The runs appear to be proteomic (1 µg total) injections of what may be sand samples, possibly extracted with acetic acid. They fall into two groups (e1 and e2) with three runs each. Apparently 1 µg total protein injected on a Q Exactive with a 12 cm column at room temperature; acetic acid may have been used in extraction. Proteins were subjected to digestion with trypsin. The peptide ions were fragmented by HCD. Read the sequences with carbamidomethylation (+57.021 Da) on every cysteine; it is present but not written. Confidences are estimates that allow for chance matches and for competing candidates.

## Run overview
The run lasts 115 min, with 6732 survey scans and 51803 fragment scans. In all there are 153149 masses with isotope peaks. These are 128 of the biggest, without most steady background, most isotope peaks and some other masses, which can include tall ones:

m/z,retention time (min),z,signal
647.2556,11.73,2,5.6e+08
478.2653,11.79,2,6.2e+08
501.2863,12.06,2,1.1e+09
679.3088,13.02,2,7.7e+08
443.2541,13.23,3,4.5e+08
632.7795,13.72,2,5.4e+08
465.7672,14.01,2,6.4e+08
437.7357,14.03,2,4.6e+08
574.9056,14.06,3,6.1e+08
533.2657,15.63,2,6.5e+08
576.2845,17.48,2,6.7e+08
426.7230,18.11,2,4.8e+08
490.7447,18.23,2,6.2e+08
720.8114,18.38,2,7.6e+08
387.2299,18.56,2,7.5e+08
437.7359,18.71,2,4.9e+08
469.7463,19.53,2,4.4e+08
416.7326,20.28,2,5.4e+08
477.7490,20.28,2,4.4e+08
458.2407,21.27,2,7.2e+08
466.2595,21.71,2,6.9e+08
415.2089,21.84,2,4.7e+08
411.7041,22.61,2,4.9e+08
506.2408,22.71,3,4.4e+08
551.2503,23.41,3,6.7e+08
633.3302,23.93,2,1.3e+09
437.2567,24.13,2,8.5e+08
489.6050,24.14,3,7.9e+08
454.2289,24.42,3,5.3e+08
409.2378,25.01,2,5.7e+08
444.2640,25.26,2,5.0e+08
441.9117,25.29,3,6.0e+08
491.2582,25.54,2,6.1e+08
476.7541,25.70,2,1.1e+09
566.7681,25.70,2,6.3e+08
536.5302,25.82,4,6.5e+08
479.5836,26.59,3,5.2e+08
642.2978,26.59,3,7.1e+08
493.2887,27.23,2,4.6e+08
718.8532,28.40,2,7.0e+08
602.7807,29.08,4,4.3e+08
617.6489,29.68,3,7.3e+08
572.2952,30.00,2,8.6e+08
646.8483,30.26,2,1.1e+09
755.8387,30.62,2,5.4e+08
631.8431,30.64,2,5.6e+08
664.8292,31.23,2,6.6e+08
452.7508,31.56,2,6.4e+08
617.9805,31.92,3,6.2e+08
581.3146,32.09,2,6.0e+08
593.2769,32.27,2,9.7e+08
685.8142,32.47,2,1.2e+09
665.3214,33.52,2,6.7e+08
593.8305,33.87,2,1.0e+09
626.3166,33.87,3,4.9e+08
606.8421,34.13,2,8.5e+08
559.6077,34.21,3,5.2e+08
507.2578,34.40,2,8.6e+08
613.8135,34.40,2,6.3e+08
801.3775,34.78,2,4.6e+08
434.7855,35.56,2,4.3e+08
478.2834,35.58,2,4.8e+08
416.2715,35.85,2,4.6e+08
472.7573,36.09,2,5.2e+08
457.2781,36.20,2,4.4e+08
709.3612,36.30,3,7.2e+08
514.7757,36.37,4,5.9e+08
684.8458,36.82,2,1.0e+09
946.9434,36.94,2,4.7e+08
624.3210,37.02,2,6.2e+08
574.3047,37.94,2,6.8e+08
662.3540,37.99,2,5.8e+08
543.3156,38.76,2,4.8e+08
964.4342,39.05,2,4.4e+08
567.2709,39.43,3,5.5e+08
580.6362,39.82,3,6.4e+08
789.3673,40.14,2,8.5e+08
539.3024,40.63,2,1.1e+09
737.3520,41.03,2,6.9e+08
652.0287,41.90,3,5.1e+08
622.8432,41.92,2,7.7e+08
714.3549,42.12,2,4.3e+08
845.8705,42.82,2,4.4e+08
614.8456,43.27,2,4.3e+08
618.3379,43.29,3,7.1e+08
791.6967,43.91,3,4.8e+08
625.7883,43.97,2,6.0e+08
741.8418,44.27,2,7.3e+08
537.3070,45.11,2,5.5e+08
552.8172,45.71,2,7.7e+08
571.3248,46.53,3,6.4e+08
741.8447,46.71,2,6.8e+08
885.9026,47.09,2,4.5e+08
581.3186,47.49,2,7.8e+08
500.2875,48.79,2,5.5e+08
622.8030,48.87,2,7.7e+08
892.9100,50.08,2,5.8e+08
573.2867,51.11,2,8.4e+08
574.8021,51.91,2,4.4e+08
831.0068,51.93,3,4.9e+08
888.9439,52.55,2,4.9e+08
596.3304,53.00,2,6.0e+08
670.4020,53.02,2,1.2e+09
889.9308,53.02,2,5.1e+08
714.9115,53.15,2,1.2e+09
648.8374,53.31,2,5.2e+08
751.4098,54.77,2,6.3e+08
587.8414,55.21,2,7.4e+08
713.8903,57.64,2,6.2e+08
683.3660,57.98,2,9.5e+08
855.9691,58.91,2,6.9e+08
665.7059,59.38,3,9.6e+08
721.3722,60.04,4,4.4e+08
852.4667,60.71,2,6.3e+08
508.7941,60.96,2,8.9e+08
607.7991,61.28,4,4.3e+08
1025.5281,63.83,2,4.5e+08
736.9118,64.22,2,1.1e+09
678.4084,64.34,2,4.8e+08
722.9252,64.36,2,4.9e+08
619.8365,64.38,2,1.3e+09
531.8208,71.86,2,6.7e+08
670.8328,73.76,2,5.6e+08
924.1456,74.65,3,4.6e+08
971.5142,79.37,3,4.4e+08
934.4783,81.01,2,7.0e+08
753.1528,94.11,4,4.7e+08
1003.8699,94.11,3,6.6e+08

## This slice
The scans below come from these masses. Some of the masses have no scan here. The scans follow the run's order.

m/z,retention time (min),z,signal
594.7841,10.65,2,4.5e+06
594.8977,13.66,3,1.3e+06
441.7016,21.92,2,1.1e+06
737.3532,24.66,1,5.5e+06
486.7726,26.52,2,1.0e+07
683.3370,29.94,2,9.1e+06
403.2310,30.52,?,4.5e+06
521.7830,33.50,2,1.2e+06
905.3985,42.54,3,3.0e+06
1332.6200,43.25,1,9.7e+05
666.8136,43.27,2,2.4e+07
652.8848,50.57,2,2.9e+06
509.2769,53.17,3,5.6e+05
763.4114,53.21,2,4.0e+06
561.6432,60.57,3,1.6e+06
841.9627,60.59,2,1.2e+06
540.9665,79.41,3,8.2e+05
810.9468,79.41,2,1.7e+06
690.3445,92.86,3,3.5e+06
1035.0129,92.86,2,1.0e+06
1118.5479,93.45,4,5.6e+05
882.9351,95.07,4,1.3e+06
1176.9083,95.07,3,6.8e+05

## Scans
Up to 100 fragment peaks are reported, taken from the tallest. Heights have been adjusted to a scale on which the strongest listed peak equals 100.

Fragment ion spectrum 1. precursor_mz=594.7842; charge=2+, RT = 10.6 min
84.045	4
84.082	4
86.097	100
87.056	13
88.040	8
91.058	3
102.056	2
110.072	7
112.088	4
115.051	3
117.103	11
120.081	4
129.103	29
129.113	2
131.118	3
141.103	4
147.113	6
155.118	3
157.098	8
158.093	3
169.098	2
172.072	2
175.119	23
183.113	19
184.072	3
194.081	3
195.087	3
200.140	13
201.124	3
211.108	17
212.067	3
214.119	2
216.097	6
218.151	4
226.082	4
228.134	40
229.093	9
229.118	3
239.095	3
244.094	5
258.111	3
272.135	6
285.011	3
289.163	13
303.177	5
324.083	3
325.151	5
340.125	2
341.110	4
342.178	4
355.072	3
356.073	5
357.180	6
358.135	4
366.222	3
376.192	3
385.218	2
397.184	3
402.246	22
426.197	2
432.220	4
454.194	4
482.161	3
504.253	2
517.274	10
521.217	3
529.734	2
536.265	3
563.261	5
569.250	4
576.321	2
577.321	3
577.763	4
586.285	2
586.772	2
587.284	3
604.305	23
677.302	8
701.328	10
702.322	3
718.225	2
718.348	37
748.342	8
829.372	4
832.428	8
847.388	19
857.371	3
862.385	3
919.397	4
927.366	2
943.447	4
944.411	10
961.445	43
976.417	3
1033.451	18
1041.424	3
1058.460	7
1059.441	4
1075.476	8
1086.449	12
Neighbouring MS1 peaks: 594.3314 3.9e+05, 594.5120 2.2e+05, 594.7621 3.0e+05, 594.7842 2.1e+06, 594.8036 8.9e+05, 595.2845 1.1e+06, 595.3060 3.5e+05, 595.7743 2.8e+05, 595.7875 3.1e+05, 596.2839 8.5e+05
First choice: LNNENSDLNR (prob. 99%)
Labelled peaks: 84.045 (immonium E-H2O), 86.097 (immonium L/I), 87.056 (immonium N), 88.040 (immonium D), 102.056 (immonium E), 112.088 (immonium R-NH3), 129.113 (immonium R), 158.093 (y1-NH3), 175.119 (y1), 200.140 (a2), 201.124 (int DL-CO), 211.108 (b2-NH3), 216.097 (int NE-CO), 226.082 (int NE-H2O), 228.134 (b2), 229.093 (int NN), 229.118 (int DL), 244.094 (int NE), 272.135 (y2-NH3), 289.163 (y2), 325.151 (b3-NH3), 340.125 (int NNE-H2O), 342.178 (b3), 358.135 (int NNE), 385.218 (y3-NH3), 402.246 (y3), 454.194 (b4-NH3), 517.274 (y4), 529.734 (y9-NH3++), 587.284 (y5-NH3), 604.305 (y5), 701.328 (y6-NH3), 718.348 (y6), 829.372 (y7-H2O), 847.388 (y7), 944.411 (y8-NH3), 1058.460 (y9-NH3), 1075.476 (y9)

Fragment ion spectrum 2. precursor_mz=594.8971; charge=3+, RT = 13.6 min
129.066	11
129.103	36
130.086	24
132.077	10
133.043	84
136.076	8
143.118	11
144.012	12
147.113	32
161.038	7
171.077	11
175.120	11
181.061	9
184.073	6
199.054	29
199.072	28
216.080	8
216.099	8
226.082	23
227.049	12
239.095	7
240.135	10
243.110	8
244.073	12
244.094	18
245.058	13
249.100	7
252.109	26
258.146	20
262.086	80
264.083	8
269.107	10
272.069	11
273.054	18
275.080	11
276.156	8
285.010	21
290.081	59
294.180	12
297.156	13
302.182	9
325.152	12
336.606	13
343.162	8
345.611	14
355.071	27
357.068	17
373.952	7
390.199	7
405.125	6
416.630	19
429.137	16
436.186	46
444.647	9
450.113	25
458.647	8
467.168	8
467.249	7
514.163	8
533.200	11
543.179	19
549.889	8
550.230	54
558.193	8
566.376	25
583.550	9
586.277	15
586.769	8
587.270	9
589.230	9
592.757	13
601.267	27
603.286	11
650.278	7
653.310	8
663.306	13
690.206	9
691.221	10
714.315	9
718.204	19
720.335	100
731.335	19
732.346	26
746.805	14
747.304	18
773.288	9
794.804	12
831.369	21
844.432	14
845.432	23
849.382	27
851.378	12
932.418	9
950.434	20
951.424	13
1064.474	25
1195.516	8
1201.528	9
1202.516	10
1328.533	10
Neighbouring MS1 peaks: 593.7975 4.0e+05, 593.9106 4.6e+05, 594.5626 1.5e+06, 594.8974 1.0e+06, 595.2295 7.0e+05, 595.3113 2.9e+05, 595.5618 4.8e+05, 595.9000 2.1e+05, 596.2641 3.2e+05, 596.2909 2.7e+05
First choice: no reliable match

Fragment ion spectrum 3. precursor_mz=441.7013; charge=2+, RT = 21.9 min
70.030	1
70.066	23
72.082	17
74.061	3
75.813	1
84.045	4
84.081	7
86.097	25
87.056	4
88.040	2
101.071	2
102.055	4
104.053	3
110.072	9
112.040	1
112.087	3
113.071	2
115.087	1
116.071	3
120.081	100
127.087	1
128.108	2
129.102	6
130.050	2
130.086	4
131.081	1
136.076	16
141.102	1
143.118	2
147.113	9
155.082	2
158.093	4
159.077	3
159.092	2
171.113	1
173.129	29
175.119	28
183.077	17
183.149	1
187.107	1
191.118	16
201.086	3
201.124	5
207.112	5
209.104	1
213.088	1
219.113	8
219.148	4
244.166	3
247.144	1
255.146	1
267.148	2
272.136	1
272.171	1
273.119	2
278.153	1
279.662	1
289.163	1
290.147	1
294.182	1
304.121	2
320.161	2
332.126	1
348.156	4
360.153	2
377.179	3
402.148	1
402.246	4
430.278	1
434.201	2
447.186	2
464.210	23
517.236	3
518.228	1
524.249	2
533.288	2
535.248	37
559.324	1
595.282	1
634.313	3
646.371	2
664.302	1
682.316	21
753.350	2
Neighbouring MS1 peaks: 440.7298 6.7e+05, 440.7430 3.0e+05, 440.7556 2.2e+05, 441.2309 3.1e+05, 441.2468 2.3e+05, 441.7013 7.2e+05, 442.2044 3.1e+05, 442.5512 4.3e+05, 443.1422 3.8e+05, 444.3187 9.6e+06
First choice: [+42.0106]-SAFASSDR (prob. 99%)
Labelled peaks: 88.040 (immonium D), 102.055 (a1), 112.087 (immonium R-NH3), 120.081 (immonium F), 130.050 (b1), 131.081 (int AS-CO), 158.093 (y1-NH3), 159.077 (int AS), 175.119 (y1), 183.077 (b2-H2O), 191.118 (int AF-CO), 201.086 (b2), 219.113 (int AF), 272.136 (y2-H2O), 273.119 (y2-NH3), 290.147 (y2), 320.161 (a3), 348.156 (b3), 360.153 (y3-NH3), 377.179 (y3), 447.186 (y4-NH3), 464.210 (y4), 517.236 (y5-H2O), 535.248 (y5), 664.302 (y6-H2O), 682.316 (y6), 753.350 (y7)

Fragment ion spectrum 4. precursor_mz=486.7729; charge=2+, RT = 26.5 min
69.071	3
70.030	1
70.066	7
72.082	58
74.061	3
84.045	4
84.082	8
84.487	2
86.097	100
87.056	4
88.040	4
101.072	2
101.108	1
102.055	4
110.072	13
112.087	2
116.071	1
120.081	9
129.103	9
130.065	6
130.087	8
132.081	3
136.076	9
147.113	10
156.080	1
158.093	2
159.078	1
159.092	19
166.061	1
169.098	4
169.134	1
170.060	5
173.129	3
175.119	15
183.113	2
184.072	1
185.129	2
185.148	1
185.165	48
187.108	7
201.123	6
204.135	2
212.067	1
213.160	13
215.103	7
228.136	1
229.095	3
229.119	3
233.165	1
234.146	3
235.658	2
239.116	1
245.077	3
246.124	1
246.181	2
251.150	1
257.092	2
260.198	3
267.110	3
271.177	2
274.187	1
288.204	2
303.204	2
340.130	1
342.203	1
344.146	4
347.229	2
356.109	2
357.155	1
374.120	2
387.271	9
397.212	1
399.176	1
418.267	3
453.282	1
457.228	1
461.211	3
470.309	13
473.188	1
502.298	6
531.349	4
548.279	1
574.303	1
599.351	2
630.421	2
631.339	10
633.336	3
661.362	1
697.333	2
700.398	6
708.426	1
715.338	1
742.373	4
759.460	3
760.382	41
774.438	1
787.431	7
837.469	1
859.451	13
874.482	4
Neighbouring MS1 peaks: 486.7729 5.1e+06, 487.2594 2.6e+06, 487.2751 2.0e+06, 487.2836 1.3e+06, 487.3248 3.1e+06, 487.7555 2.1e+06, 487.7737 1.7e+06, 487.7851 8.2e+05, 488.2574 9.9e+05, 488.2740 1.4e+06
First choice: IVEEDVIR (prob. 80%); alternatively IVEEDVLR (prob. 20%)
Labelled peaks for the first candidate: 72.082 (immonium V), 84.045 (immonium E-H2O), 86.097 (immonium L/I), 88.040 (immonium D), 102.055 (immonium E), 112.087 (immonium R-NH3), 158.093 (y1-NH3), 175.119 (y1), 185.165 (a2), 201.123 (int VE-CO), 213.160 (b2), 229.119 (int VE), 245.077 (int ED), 271.177 (y2-NH3), 288.204 (y2), 342.203 (b3), 356.109 (int EED-H2O), 374.120 (int EED), 387.271 (y3), 457.228 (int EDVI), 473.188 (int VEED), 502.298 (y4), 631.339 (y5), 742.373 (y6-H2O), 760.382 (y6), 859.451 (y7)
Probably co-isolated: VDEVLATVK (2+), giving 147.113 (y1), 215.103 (b2), 246.181 (y2), 344.146 (b3), 347.229 (y3), 418.267 (y4), 531.349 (y5), 630.421 (y6), 759.460 (y7), 874.482 (y8)

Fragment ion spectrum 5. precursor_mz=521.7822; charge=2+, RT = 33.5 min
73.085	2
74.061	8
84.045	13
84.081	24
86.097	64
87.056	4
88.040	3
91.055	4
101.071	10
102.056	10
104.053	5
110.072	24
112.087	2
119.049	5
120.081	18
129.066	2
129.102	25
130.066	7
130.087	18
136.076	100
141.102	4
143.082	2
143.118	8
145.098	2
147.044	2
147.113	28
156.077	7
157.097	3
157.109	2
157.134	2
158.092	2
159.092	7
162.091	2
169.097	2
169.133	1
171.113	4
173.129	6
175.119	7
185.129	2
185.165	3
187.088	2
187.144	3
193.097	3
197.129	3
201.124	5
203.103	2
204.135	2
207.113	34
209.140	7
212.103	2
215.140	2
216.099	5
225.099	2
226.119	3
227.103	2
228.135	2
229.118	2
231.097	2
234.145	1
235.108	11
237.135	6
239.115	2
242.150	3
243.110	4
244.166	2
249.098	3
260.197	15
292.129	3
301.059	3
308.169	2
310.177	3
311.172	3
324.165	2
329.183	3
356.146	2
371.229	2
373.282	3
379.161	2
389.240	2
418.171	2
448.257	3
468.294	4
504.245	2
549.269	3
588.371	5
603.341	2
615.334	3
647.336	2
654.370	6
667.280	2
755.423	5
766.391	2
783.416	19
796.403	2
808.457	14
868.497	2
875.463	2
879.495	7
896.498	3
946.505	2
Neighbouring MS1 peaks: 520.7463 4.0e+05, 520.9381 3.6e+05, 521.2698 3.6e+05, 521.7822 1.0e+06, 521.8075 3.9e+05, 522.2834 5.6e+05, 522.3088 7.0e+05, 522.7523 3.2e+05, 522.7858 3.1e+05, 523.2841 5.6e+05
First choice: YAGYSQLIK (prob. 99%)
Labelled peaks: 84.045 (immonium Q-NH3), 84.081 (immonium K-NH3), 86.097 (immonium L/I), 101.071 (immonium Q), 129.066 (int AG), 129.102 (y1-H2O), 130.087 (y1-NH3), 136.076 (immonium Y), 147.113 (y1), 207.113 (a2), 216.099 (int SQ), 235.108 (b2), 242.150 (int QL), 260.197 (y2), 292.129 (b3), 311.172 (int SQL-H2O), 329.183 (int SQL), 373.282 (y3), 379.161 (int YSQ), 588.371 (y5), 808.457 (y7), 879.495 (y8)

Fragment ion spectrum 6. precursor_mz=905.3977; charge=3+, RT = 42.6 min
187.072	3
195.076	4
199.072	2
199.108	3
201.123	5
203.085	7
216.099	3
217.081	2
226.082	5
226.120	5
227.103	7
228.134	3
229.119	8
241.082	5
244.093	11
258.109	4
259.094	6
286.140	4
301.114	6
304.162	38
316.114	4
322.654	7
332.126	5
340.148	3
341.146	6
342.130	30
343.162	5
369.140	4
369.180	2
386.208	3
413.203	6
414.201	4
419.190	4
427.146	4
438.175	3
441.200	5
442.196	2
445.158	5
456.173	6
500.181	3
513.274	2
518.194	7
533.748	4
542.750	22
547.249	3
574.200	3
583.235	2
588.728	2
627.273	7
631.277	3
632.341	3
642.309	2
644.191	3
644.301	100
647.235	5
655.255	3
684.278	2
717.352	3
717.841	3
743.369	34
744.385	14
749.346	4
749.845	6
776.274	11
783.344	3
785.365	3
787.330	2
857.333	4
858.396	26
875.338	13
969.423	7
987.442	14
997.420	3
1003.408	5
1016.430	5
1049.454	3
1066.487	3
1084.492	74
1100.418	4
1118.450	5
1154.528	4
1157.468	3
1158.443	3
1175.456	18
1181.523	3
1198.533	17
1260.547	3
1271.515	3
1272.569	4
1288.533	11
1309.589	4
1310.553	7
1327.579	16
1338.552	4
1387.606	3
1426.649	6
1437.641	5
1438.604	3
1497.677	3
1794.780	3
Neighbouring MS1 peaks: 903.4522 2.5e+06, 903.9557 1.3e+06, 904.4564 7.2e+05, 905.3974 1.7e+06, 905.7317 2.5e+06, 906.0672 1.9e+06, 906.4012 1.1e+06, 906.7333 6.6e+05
First choice: MAEGEEEVQDGIVENPEDVPQDER (prob. 99%)
Labelled peaks: 187.072 (int EG), 199.108 (int PE-CO), 201.123 (int EV-CO), 203.085 (b2), 216.099 (int QD-CO), 226.120 (int PQ), 227.103 (int PE), 228.134 (int VQ), 229.119 (int EV), 241.082 (int EE-H2O), 244.093 (int QD), 258.109 (int AEG), 259.094 (int EE), 286.140 (int DGI), 301.114 (int QDG), 304.162 (y2), 316.114 (int EGE), 322.654 (y5++), 332.126 (b3), 341.146 (int ENP), 342.130 (int PED), 343.162 (int VQD), 414.201 (int QDGI), 419.190 (y3), 441.200 (int PEDV), 445.158 (int EGEE), 456.173 (int NPED), 500.181 (b5-H2O), 518.194 (b5), 533.748 (y9-H2O++), 542.750 (y9++), 547.249 (y4), 627.273 (y5-NH3), 644.301 (y5), 647.235 (b6), 743.369 (y6), 776.274 (b7), 857.333 (b8-H2O), 858.396 (y7), 875.338 (b8), 969.423 (y8-H2O), 987.442 (y8), 1003.408 (b9), 1066.487 (y9-H2O), 1084.492 (y9), 1100.418 (b10-H2O), 1154.528 (y20-H2O++), 1175.456 (b11), 1198.533 (y10), 1260.547 (a12), 1271.515 (b12-NH3), 1288.533 (b12), 1310.553 (y11-NH3), 1327.579 (y11), 1387.606 (b13), 1426.649 (y12)

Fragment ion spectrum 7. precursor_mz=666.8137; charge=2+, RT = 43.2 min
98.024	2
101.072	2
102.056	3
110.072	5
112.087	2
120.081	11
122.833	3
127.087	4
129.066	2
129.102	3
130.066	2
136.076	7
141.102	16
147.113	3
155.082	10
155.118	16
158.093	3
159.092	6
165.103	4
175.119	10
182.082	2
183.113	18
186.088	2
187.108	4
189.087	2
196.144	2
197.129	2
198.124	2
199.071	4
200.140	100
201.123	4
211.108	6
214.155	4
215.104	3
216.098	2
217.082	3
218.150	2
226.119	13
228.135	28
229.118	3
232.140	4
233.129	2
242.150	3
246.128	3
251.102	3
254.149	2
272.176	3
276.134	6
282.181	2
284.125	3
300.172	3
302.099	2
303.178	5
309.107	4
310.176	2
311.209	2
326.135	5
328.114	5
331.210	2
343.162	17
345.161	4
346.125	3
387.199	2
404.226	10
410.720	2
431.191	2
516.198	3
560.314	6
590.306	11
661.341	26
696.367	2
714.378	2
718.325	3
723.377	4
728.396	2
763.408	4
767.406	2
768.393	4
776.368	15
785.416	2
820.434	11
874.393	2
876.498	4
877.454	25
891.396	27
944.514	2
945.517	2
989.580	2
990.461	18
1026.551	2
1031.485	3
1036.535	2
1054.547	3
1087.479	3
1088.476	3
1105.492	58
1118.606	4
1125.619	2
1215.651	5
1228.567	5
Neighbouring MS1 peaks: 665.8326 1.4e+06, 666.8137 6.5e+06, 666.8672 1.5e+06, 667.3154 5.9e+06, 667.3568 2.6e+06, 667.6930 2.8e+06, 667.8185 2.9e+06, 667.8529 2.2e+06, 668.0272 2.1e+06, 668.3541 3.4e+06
First choice: NIDVDDAWTAGR (prob. 99%)
Labelled peaks: 101.072 (int AG-CO), 112.087 (immonium R-NH3), 129.066 (int AG), 158.093 (y1-NH3), 159.092 (immonium W), 175.119 (y1), 187.108 (int DV-CO), 200.140 (a2), 201.123 (int ID-CO), 211.108 (b2-NH3), 215.104 (int DV), 228.135 (b2), 229.118 (int ID), 232.140 (y2), 302.099 (int DDA), 303.178 (y3), 326.135 (b3-NH3), 343.162 (b3), 387.199 (y4-NH3), 404.226 (y4), 590.306 (y5), 661.341 (y6), 776.368 (y7), 891.396 (y8), 990.461 (y9), 1087.479 (y10-H2O), 1088.476 (y10-H2O isotope), 1105.492 (y10)

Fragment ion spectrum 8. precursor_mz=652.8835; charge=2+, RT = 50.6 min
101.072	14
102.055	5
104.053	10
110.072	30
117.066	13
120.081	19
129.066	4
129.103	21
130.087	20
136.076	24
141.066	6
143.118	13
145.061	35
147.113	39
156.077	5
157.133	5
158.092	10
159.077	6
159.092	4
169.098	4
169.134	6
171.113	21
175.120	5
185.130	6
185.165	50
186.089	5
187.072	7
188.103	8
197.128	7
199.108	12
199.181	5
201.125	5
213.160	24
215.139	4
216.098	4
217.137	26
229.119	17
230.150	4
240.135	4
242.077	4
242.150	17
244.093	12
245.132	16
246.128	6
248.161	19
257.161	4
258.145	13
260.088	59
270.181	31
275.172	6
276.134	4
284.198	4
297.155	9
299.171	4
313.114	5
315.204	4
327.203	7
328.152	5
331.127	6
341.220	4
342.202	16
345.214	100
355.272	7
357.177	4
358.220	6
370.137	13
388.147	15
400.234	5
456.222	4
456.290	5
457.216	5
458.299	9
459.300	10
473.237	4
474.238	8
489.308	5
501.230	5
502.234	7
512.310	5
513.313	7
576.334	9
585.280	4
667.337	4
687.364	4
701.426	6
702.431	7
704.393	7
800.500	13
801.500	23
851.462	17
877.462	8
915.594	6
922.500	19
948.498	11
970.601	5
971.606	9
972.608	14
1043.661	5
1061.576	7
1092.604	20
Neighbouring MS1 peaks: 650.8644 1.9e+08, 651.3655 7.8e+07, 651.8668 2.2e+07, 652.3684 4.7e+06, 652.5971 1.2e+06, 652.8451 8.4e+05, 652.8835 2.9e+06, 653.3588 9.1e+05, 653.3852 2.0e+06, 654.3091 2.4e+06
First choice: VLGLAFQSTLQK (prob. 99%)
Labelled peaks: 101.072 (immonium Q), 120.081 (immonium F), 129.103 (y1-H2O), 130.087 (y1-NH3), 147.113 (y1), 185.165 (a2), 213.160 (b2), 242.150 (int GLA), 257.161 (y2-H2O), 258.145 (y2-NH3), 270.181 (b3), 275.172 (y2), 284.198 (int LGL), 489.308 (y4), 576.334 (y5), 687.364 (y6-NH3), 704.393 (y6), 851.462 (y7), 922.500 (y8), 1092.604 (y10)

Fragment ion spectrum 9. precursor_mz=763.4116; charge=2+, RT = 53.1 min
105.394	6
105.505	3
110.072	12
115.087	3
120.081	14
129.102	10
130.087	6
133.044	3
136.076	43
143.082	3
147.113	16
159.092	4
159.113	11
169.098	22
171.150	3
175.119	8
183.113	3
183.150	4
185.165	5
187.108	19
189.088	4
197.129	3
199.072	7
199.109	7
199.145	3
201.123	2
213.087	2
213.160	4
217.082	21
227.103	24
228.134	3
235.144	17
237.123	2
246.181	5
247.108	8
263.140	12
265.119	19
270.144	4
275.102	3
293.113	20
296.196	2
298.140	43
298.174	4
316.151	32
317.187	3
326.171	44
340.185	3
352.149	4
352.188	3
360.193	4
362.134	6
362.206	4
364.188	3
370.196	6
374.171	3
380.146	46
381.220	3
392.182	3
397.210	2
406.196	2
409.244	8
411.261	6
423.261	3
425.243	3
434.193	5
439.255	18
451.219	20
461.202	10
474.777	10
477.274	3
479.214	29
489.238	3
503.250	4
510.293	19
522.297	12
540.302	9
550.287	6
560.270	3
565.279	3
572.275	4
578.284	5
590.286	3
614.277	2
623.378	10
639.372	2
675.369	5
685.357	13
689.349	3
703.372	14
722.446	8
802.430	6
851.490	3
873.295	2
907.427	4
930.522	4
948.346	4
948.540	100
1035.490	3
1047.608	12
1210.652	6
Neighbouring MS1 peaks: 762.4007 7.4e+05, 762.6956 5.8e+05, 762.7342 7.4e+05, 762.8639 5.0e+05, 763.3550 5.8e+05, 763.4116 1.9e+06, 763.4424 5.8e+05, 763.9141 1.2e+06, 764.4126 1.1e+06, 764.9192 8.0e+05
First choice: VSEYVPEVITYVK (prob. 99%)
Labelled peaks: 129.102 (y1-H2O), 130.087 (y1-NH3), 136.076 (immonium Y), 147.113 (y1), 159.113 (a2), 169.098 (b2-H2O), 185.165 (int VI-CO), 187.108 (b2), 189.088 (int SE-CO), 197.129 (int VP), 199.072 (int SE-H2O), 199.109 (int PE-CO), 213.160 (int VI), 217.082 (int SE), 227.103 (int PE), 235.144 (int YV-CO), 237.123 (int TY-CO), 246.181 (y2), 247.108 (int TY-H2O), 263.140 (int YV), 265.119 (int TY), 275.102 (int EY-H2O), 293.113 (int EY), 298.140 (b3-H2O), 316.151 (b3), 326.171 (int VPE), 360.193 (int YVP), 362.134 (int SEY-H2O), 364.188 (int TYV), 374.171 (int EYV-H2O), 380.146 (int SEY), 392.182 (int EYV), 409.244 (y3), 425.243 (int VPEV), 439.255 (int PEVI), 451.219 (a4), 461.202 (b4-H2O), 474.777 (y8++), 477.274 (int VITY), 479.214 (b4), 489.238 (int EYVP), 510.293 (y4), 540.302 (int PEVIT), 550.287 (a5), 560.270 (b5-H2O), 578.284 (b5), 623.378 (y5), 703.372 (int PEVITY), 722.446 (y6), 851.490 (y7), 930.522 (y8-H2O), 948.540 (y8), 1047.608 (y9)

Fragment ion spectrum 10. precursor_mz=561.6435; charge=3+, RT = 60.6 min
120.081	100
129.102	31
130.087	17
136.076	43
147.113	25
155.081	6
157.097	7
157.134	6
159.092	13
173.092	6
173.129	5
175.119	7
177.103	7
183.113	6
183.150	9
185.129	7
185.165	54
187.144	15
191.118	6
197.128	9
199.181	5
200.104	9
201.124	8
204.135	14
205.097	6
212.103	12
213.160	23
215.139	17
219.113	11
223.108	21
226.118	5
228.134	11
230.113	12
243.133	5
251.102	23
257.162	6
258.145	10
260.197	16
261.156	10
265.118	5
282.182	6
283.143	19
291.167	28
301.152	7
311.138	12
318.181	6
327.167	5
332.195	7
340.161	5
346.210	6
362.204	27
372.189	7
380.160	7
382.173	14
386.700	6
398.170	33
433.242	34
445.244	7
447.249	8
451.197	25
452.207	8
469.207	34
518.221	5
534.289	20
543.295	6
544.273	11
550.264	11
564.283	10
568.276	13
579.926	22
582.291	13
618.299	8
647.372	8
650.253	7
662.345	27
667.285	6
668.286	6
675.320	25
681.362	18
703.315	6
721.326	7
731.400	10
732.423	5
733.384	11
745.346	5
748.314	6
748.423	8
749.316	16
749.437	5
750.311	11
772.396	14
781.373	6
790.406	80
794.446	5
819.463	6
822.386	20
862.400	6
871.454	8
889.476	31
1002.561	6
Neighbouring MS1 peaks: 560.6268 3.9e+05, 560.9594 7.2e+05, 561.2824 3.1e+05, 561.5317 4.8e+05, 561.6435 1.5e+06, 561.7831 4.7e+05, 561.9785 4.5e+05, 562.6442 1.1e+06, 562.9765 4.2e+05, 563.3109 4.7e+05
First choice: VISYFAIVGATQAASGK (prob. 99%)
Labelled peaks: 120.081 (immonium F), 129.102 (y1-H2O), 130.087 (y1-NH3), 136.076 (immonium Y), 147.113 (y1), 157.097 (int VG), 157.134 (int AI-CO), 173.092 (y4-NH3++), 173.129 (int IS-CO), 183.113 (int IS-H2O), 185.129 (int AI), 185.165 (a2), 191.118 (int FA-CO), 200.104 (int QA), 201.124 (int IS), 204.135 (y2), 212.103 (int TQ-H2O), 213.160 (b2), 219.113 (int FA), 223.108 (int SY-CO), 228.134 (int VGA), 230.113 (int TQ), 251.102 (int SY), 282.182 (b3-H2O), 283.143 (int YF-CO), 291.167 (y3), 301.152 (int ATQ), 311.138 (int YF), 332.195 (int FAI), 362.204 (y4), 372.189 (int ATQA), 380.160 (int SYF-H2O), 382.173 (int YFA), 386.700 (y9-H2O++), 398.170 (int SYF), 433.242 (y5), 445.244 (y10++), 469.207 (int SYFA), 543.295 (y6-H2O), 544.273 (y6-NH3), 662.345 (y7), 681.362 (b6), 733.384 (y8), 772.396 (y9-H2O), 790.406 (y9), 794.446 (b7), 889.476 (y10), 1002.561 (y11)

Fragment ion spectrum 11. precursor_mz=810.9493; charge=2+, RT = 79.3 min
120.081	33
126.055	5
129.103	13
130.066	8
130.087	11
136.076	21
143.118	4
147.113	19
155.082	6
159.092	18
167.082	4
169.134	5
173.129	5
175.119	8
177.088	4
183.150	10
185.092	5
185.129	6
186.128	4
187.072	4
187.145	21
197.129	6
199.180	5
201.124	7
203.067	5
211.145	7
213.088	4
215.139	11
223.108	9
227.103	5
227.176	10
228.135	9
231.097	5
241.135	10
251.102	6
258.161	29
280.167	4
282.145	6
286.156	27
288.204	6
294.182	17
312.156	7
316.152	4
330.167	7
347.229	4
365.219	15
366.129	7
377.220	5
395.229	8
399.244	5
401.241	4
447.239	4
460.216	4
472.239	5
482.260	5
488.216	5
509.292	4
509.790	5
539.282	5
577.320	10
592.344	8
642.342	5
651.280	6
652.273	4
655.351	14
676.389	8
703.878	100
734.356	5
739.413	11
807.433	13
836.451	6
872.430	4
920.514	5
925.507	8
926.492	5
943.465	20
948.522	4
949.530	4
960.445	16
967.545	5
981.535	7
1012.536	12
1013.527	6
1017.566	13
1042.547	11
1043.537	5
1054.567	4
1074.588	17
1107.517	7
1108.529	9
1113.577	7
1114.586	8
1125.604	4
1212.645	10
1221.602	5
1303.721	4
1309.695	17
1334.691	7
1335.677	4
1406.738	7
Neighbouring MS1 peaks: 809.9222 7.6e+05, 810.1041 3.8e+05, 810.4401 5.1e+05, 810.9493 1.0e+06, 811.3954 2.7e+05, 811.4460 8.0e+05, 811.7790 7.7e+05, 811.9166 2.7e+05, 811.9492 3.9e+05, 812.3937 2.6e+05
First choice: TLPPSLSWFGAVAFK (prob. 90%)
Labelled peaks: 120.081 (immonium F), 129.103 (y1-H2O), 130.087 (y1-NH3), 147.113 (y1), 159.092 (immonium W), 187.145 (a2), 197.129 (b2-H2O), 215.139 (b2), 228.135 (int GAV), 282.145 (int PPS), 294.182 (y2), 365.219 (y3), 395.229 (int LPPS), 482.260 (int PPSLS), 592.344 (y6), 655.351 (y12++), 703.878 (y13++), 739.413 (y7), 1012.536 (y9), 1125.604 (y10), 1212.645 (y11), 1309.695 (y12), 1406.738 (y13)

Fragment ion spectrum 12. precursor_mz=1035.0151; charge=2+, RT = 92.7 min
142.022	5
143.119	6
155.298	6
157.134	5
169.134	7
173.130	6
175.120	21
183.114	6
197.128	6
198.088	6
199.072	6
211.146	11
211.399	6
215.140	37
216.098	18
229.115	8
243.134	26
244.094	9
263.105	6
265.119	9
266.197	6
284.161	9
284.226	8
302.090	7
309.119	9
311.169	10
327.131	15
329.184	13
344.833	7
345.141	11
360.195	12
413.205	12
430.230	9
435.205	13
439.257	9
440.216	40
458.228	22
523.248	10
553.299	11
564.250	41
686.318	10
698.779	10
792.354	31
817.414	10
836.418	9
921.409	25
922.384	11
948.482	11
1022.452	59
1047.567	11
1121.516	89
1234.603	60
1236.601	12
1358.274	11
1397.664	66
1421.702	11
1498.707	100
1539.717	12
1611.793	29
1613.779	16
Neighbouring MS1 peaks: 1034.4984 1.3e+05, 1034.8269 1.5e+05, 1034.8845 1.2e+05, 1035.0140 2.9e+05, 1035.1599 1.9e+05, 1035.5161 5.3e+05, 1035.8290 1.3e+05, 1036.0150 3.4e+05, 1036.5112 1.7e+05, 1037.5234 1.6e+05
First choice: IENTLTYIVTELDEMER (prob. 99%)
Labelled peaks: 175.120 (y1), 198.088 (int NT-H2O), 215.140 (a2), 216.098 (int NT), 243.134 (b2), 244.094 (int EN), 265.119 (int TY), 327.131 (int ENT-H2O), 329.184 (a3), 345.141 (int ENT), 430.230 (a4), 435.205 (y3), 440.216 (b4-H2O), 458.228 (b4), 553.299 (b5-H2O), 564.250 (y4), 792.354 (y6), 817.414 (b7-H2O), 921.409 (y7), 1022.452 (y8), 1047.567 (b9), 1121.516 (y9), 1234.603 (y10), 1397.664 (y11), 1498.707 (y12), 1611.793 (y13)

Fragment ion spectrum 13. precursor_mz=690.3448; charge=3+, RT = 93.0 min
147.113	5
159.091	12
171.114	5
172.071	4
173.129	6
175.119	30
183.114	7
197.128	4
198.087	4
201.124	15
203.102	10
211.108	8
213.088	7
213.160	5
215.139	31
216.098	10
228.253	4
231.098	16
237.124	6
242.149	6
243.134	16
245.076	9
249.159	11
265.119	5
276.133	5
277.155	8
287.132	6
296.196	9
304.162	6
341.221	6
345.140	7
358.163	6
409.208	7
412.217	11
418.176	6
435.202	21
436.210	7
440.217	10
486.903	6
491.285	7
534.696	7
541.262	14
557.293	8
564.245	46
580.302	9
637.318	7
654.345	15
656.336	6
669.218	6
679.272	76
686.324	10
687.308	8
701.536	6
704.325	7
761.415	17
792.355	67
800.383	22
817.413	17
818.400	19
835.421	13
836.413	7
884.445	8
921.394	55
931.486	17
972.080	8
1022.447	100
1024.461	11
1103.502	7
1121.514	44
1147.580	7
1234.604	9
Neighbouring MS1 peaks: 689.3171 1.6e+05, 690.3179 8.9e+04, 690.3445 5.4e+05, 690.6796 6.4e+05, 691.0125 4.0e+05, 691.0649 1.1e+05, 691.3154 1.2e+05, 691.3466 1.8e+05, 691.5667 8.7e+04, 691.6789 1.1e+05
Same neutral mass as scan 12, at another charge and at about the same time. Shared peaks include scan 12's y1, y3, y4, y6, y7, y8, y9 and y10.
First choice: IENTLTYIVTELDEMER (prob. 99%)
Labelled peaks: 173.129 (int VT-CO), 175.119 (y1), 183.114 (int VT-H2O), 198.087 (int NT-H2O), 201.124 (int VT), 203.102 (int TE-CO), 213.088 (int TE-H2O), 213.160 (int IV), 215.139 (a2), 216.098 (int NT), 231.098 (int TE), 237.124 (int TY-CO), 243.134 (b2), 245.076 (int DE), 249.159 (int YI-CO), 265.119 (int TY), 277.155 (int YI), 287.132 (y2-NH3), 304.162 (y2), 345.140 (int ENT), 358.163 (int ELD), 418.176 (y3-NH3), 435.202 (y3), 440.217 (b4-H2O), 491.285 (int LTYI), 564.245 (y4), 654.345 (b6-H2O), 679.272 (y5), 792.355 (y6), 817.413 (b7-H2O), 818.400 (b7-NH3), 835.421 (b7), 921.394 (y7), 931.486 (b8-NH3), 1022.447 (y8), 1103.502 (y9-H2O), 1121.514 (y9), 1234.604 (y10)

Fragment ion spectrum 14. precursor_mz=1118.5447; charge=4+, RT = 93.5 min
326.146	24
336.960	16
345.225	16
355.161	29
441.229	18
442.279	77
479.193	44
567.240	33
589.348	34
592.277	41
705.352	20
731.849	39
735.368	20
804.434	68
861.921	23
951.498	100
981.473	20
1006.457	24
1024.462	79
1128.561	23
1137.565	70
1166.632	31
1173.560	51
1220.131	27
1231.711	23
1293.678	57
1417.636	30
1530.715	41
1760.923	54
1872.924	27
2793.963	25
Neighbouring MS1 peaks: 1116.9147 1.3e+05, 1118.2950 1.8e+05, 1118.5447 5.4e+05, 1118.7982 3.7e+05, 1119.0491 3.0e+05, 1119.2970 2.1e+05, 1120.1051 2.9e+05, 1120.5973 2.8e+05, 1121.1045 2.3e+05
First choice: EPQETDGPGLPNNILFCSNIPEGTEPEQIQTIFSQFPGLR selected as M+1 (prob. 45%); alternatively EPQETDGPGLPNNILFCSN[+0.9840]IPEGTEPEQIQTIFSQFPGLR (prob. 40%)
Labelled peaks for the first candidate: 326.146 (int PNN), 345.225 (y3), 355.161 (b3), 442.279 (y4), 567.240 (b5-H2O), 589.348 (y5), 804.434 (y7), 951.498 (y8), 1006.457 (b10-H2O), 1024.462 (b10), 1128.561 (y20-H2O++), 1137.565 (y20++), 1293.678 (y11), 1760.923 (y15), 1872.924 (y16-NH3)

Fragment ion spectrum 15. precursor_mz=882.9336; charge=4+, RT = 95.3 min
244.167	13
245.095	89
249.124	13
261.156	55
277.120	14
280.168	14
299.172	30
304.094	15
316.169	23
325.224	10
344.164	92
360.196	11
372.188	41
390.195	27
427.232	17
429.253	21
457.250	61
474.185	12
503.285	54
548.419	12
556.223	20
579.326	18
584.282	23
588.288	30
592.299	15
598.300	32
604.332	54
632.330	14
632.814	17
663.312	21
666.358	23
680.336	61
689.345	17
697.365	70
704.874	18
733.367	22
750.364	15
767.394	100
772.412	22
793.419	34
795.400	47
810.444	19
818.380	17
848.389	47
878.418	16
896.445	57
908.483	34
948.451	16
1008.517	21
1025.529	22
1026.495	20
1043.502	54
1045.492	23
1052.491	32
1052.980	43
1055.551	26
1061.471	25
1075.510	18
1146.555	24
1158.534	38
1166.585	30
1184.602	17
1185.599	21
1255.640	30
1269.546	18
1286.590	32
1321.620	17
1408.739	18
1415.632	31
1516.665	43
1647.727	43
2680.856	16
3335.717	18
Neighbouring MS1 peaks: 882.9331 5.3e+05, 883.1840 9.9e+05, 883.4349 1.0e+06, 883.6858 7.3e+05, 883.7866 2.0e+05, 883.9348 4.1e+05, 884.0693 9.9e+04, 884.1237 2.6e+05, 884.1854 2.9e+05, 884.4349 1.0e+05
First choice: INAQGNVLSQWTLPM[+15.9949]VLMTEQDFEYTLENK (prob. 95%); alternatively INAQGNVLSQWTLPMVLM[+15.9949]TEQDFEYTLENK (prob. 5%)
Labelled peaks for the first candidate: 245.095 (int PM[+15.9949]), 249.124 (int FE-CO), 261.156 (y2), 277.120 (int FE), 299.172 (b3), 344.164 (int PM[+15.9949]V), 360.196 (int M[+15.9949]VL), 372.188 (y3-H2O), 390.195 (y3), 427.232 (b4), 457.250 (int LPM[+15.9949]V), 474.185 (int TEQD), 503.285 (y4), 588.288 (int PM[+15.9949]VLM), 598.300 (b6), 604.332 (y5), 680.336 (b7-NH3), 697.365 (b7), 750.364 (y6-NH3), 767.394 (y6), 793.419 (b8-NH3), 810.444 (b8), 878.418 (parent-H2O++++), 896.445 (y7), 1008.517 (b10-NH3), 1025.529 (b10), 1026.495 (y8-NH3), 1043.502 (y8), 1052.491 (y17++), 1158.534 (y9), 1269.546 (y10-NH3), 1286.590 (y10), 1408.739 (b13-NH3), 1415.632 (y11), 1516.665 (y12), 1647.727 (y13)

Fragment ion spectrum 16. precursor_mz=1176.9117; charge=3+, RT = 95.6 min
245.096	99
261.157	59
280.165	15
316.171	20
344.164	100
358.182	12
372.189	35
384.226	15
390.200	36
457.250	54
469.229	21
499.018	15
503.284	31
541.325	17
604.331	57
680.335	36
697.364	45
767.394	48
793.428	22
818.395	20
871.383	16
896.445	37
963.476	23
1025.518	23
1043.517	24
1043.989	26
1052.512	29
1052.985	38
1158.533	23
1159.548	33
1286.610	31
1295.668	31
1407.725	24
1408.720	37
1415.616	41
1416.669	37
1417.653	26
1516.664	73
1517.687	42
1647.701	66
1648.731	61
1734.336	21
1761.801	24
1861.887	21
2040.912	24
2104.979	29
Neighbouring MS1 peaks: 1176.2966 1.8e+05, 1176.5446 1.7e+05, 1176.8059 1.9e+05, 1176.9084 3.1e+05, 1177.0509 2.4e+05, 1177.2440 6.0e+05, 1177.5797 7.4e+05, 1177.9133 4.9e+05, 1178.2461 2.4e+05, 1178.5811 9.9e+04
The same neutral mass as scan 15, in a different charge state and at about the same time. The peaks in common include scan 15's y6, y7, y8, y9, y10, y11, y12 and y13.
First choice: INAQGNVLSQWTLPM[+15.9949]VLMTEQDFEYTLENK (prob. 90%); alternatively INAQGNVLSQWTLPMVLM[+15.9949]TEQDFEYTLENK (prob. 5%)
Labelled peaks for the first candidate: 245.096 (int PM[+15.9949]), 261.157 (y2), 344.164 (int PM[+15.9949]V), 358.182 (int LPM[+15.9949]), 372.189 (y3-H2O), 384.226 (int GNVL), 390.200 (y3), 457.250 (int LPM[+15.9949]V), 503.284 (y4), 604.331 (y5), 680.335 (b7-NH3), 697.364 (b7), 767.394 (y6), 793.428 (b8-NH3), 896.445 (y7), 1025.518 (b10), 1043.517 (y8), 1043.989 (y17-NH3++), 1158.533 (y9), 1159.548 (y19++), 1286.610 (y10), 1407.725 (b13-H2O), 1408.720 (b13-NH3), 1415.616 (y11), 1416.669 (y23++), 1516.664 (y12), 1647.701 (y13)

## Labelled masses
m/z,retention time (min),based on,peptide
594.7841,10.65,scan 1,LNNENSDLNR
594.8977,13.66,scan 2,unknown
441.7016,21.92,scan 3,[+42.0106]-SAFASSDR
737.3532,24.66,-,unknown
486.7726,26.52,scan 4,IVEEDVIR (I or L uncertain)
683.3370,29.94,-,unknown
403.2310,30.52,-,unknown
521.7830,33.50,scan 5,YAGYSQLIK
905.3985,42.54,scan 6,MAEGEEEVQDGIVENPEDVPQDER
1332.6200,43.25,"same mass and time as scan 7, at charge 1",NIDVDDAWTAGR
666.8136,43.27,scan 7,NIDVDDAWTAGR
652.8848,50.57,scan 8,VLGLAFQSTLQK
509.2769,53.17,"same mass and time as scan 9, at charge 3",VSEYVPEVITYVK
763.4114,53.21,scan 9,VSEYVPEVITYVK
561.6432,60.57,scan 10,VISYFAIVGATQAASGK
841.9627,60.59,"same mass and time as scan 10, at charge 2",VISYFAIVGATQAASGK
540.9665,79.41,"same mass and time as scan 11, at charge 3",TLPPSLSWFGAVAFK
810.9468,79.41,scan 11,TLPPSLSWFGAVAFK
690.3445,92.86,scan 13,IENTLTYIVTELDEMER
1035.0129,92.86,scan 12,IENTLTYIVTELDEMER
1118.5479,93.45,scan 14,EPQETDGPGLPNNILFCSNIPEGTEPEQIQTIFSQFPGLR selected as M+1 (uncertain)
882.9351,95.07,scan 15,INAQGNVLSQWTLPM[+15.9949]VLMTEQDFEYTLENK (site uncertain)
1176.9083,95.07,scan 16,INAQGNVLSQWTLPM[+15.9949]VLMTEQDFEYTLENK (site uncertain)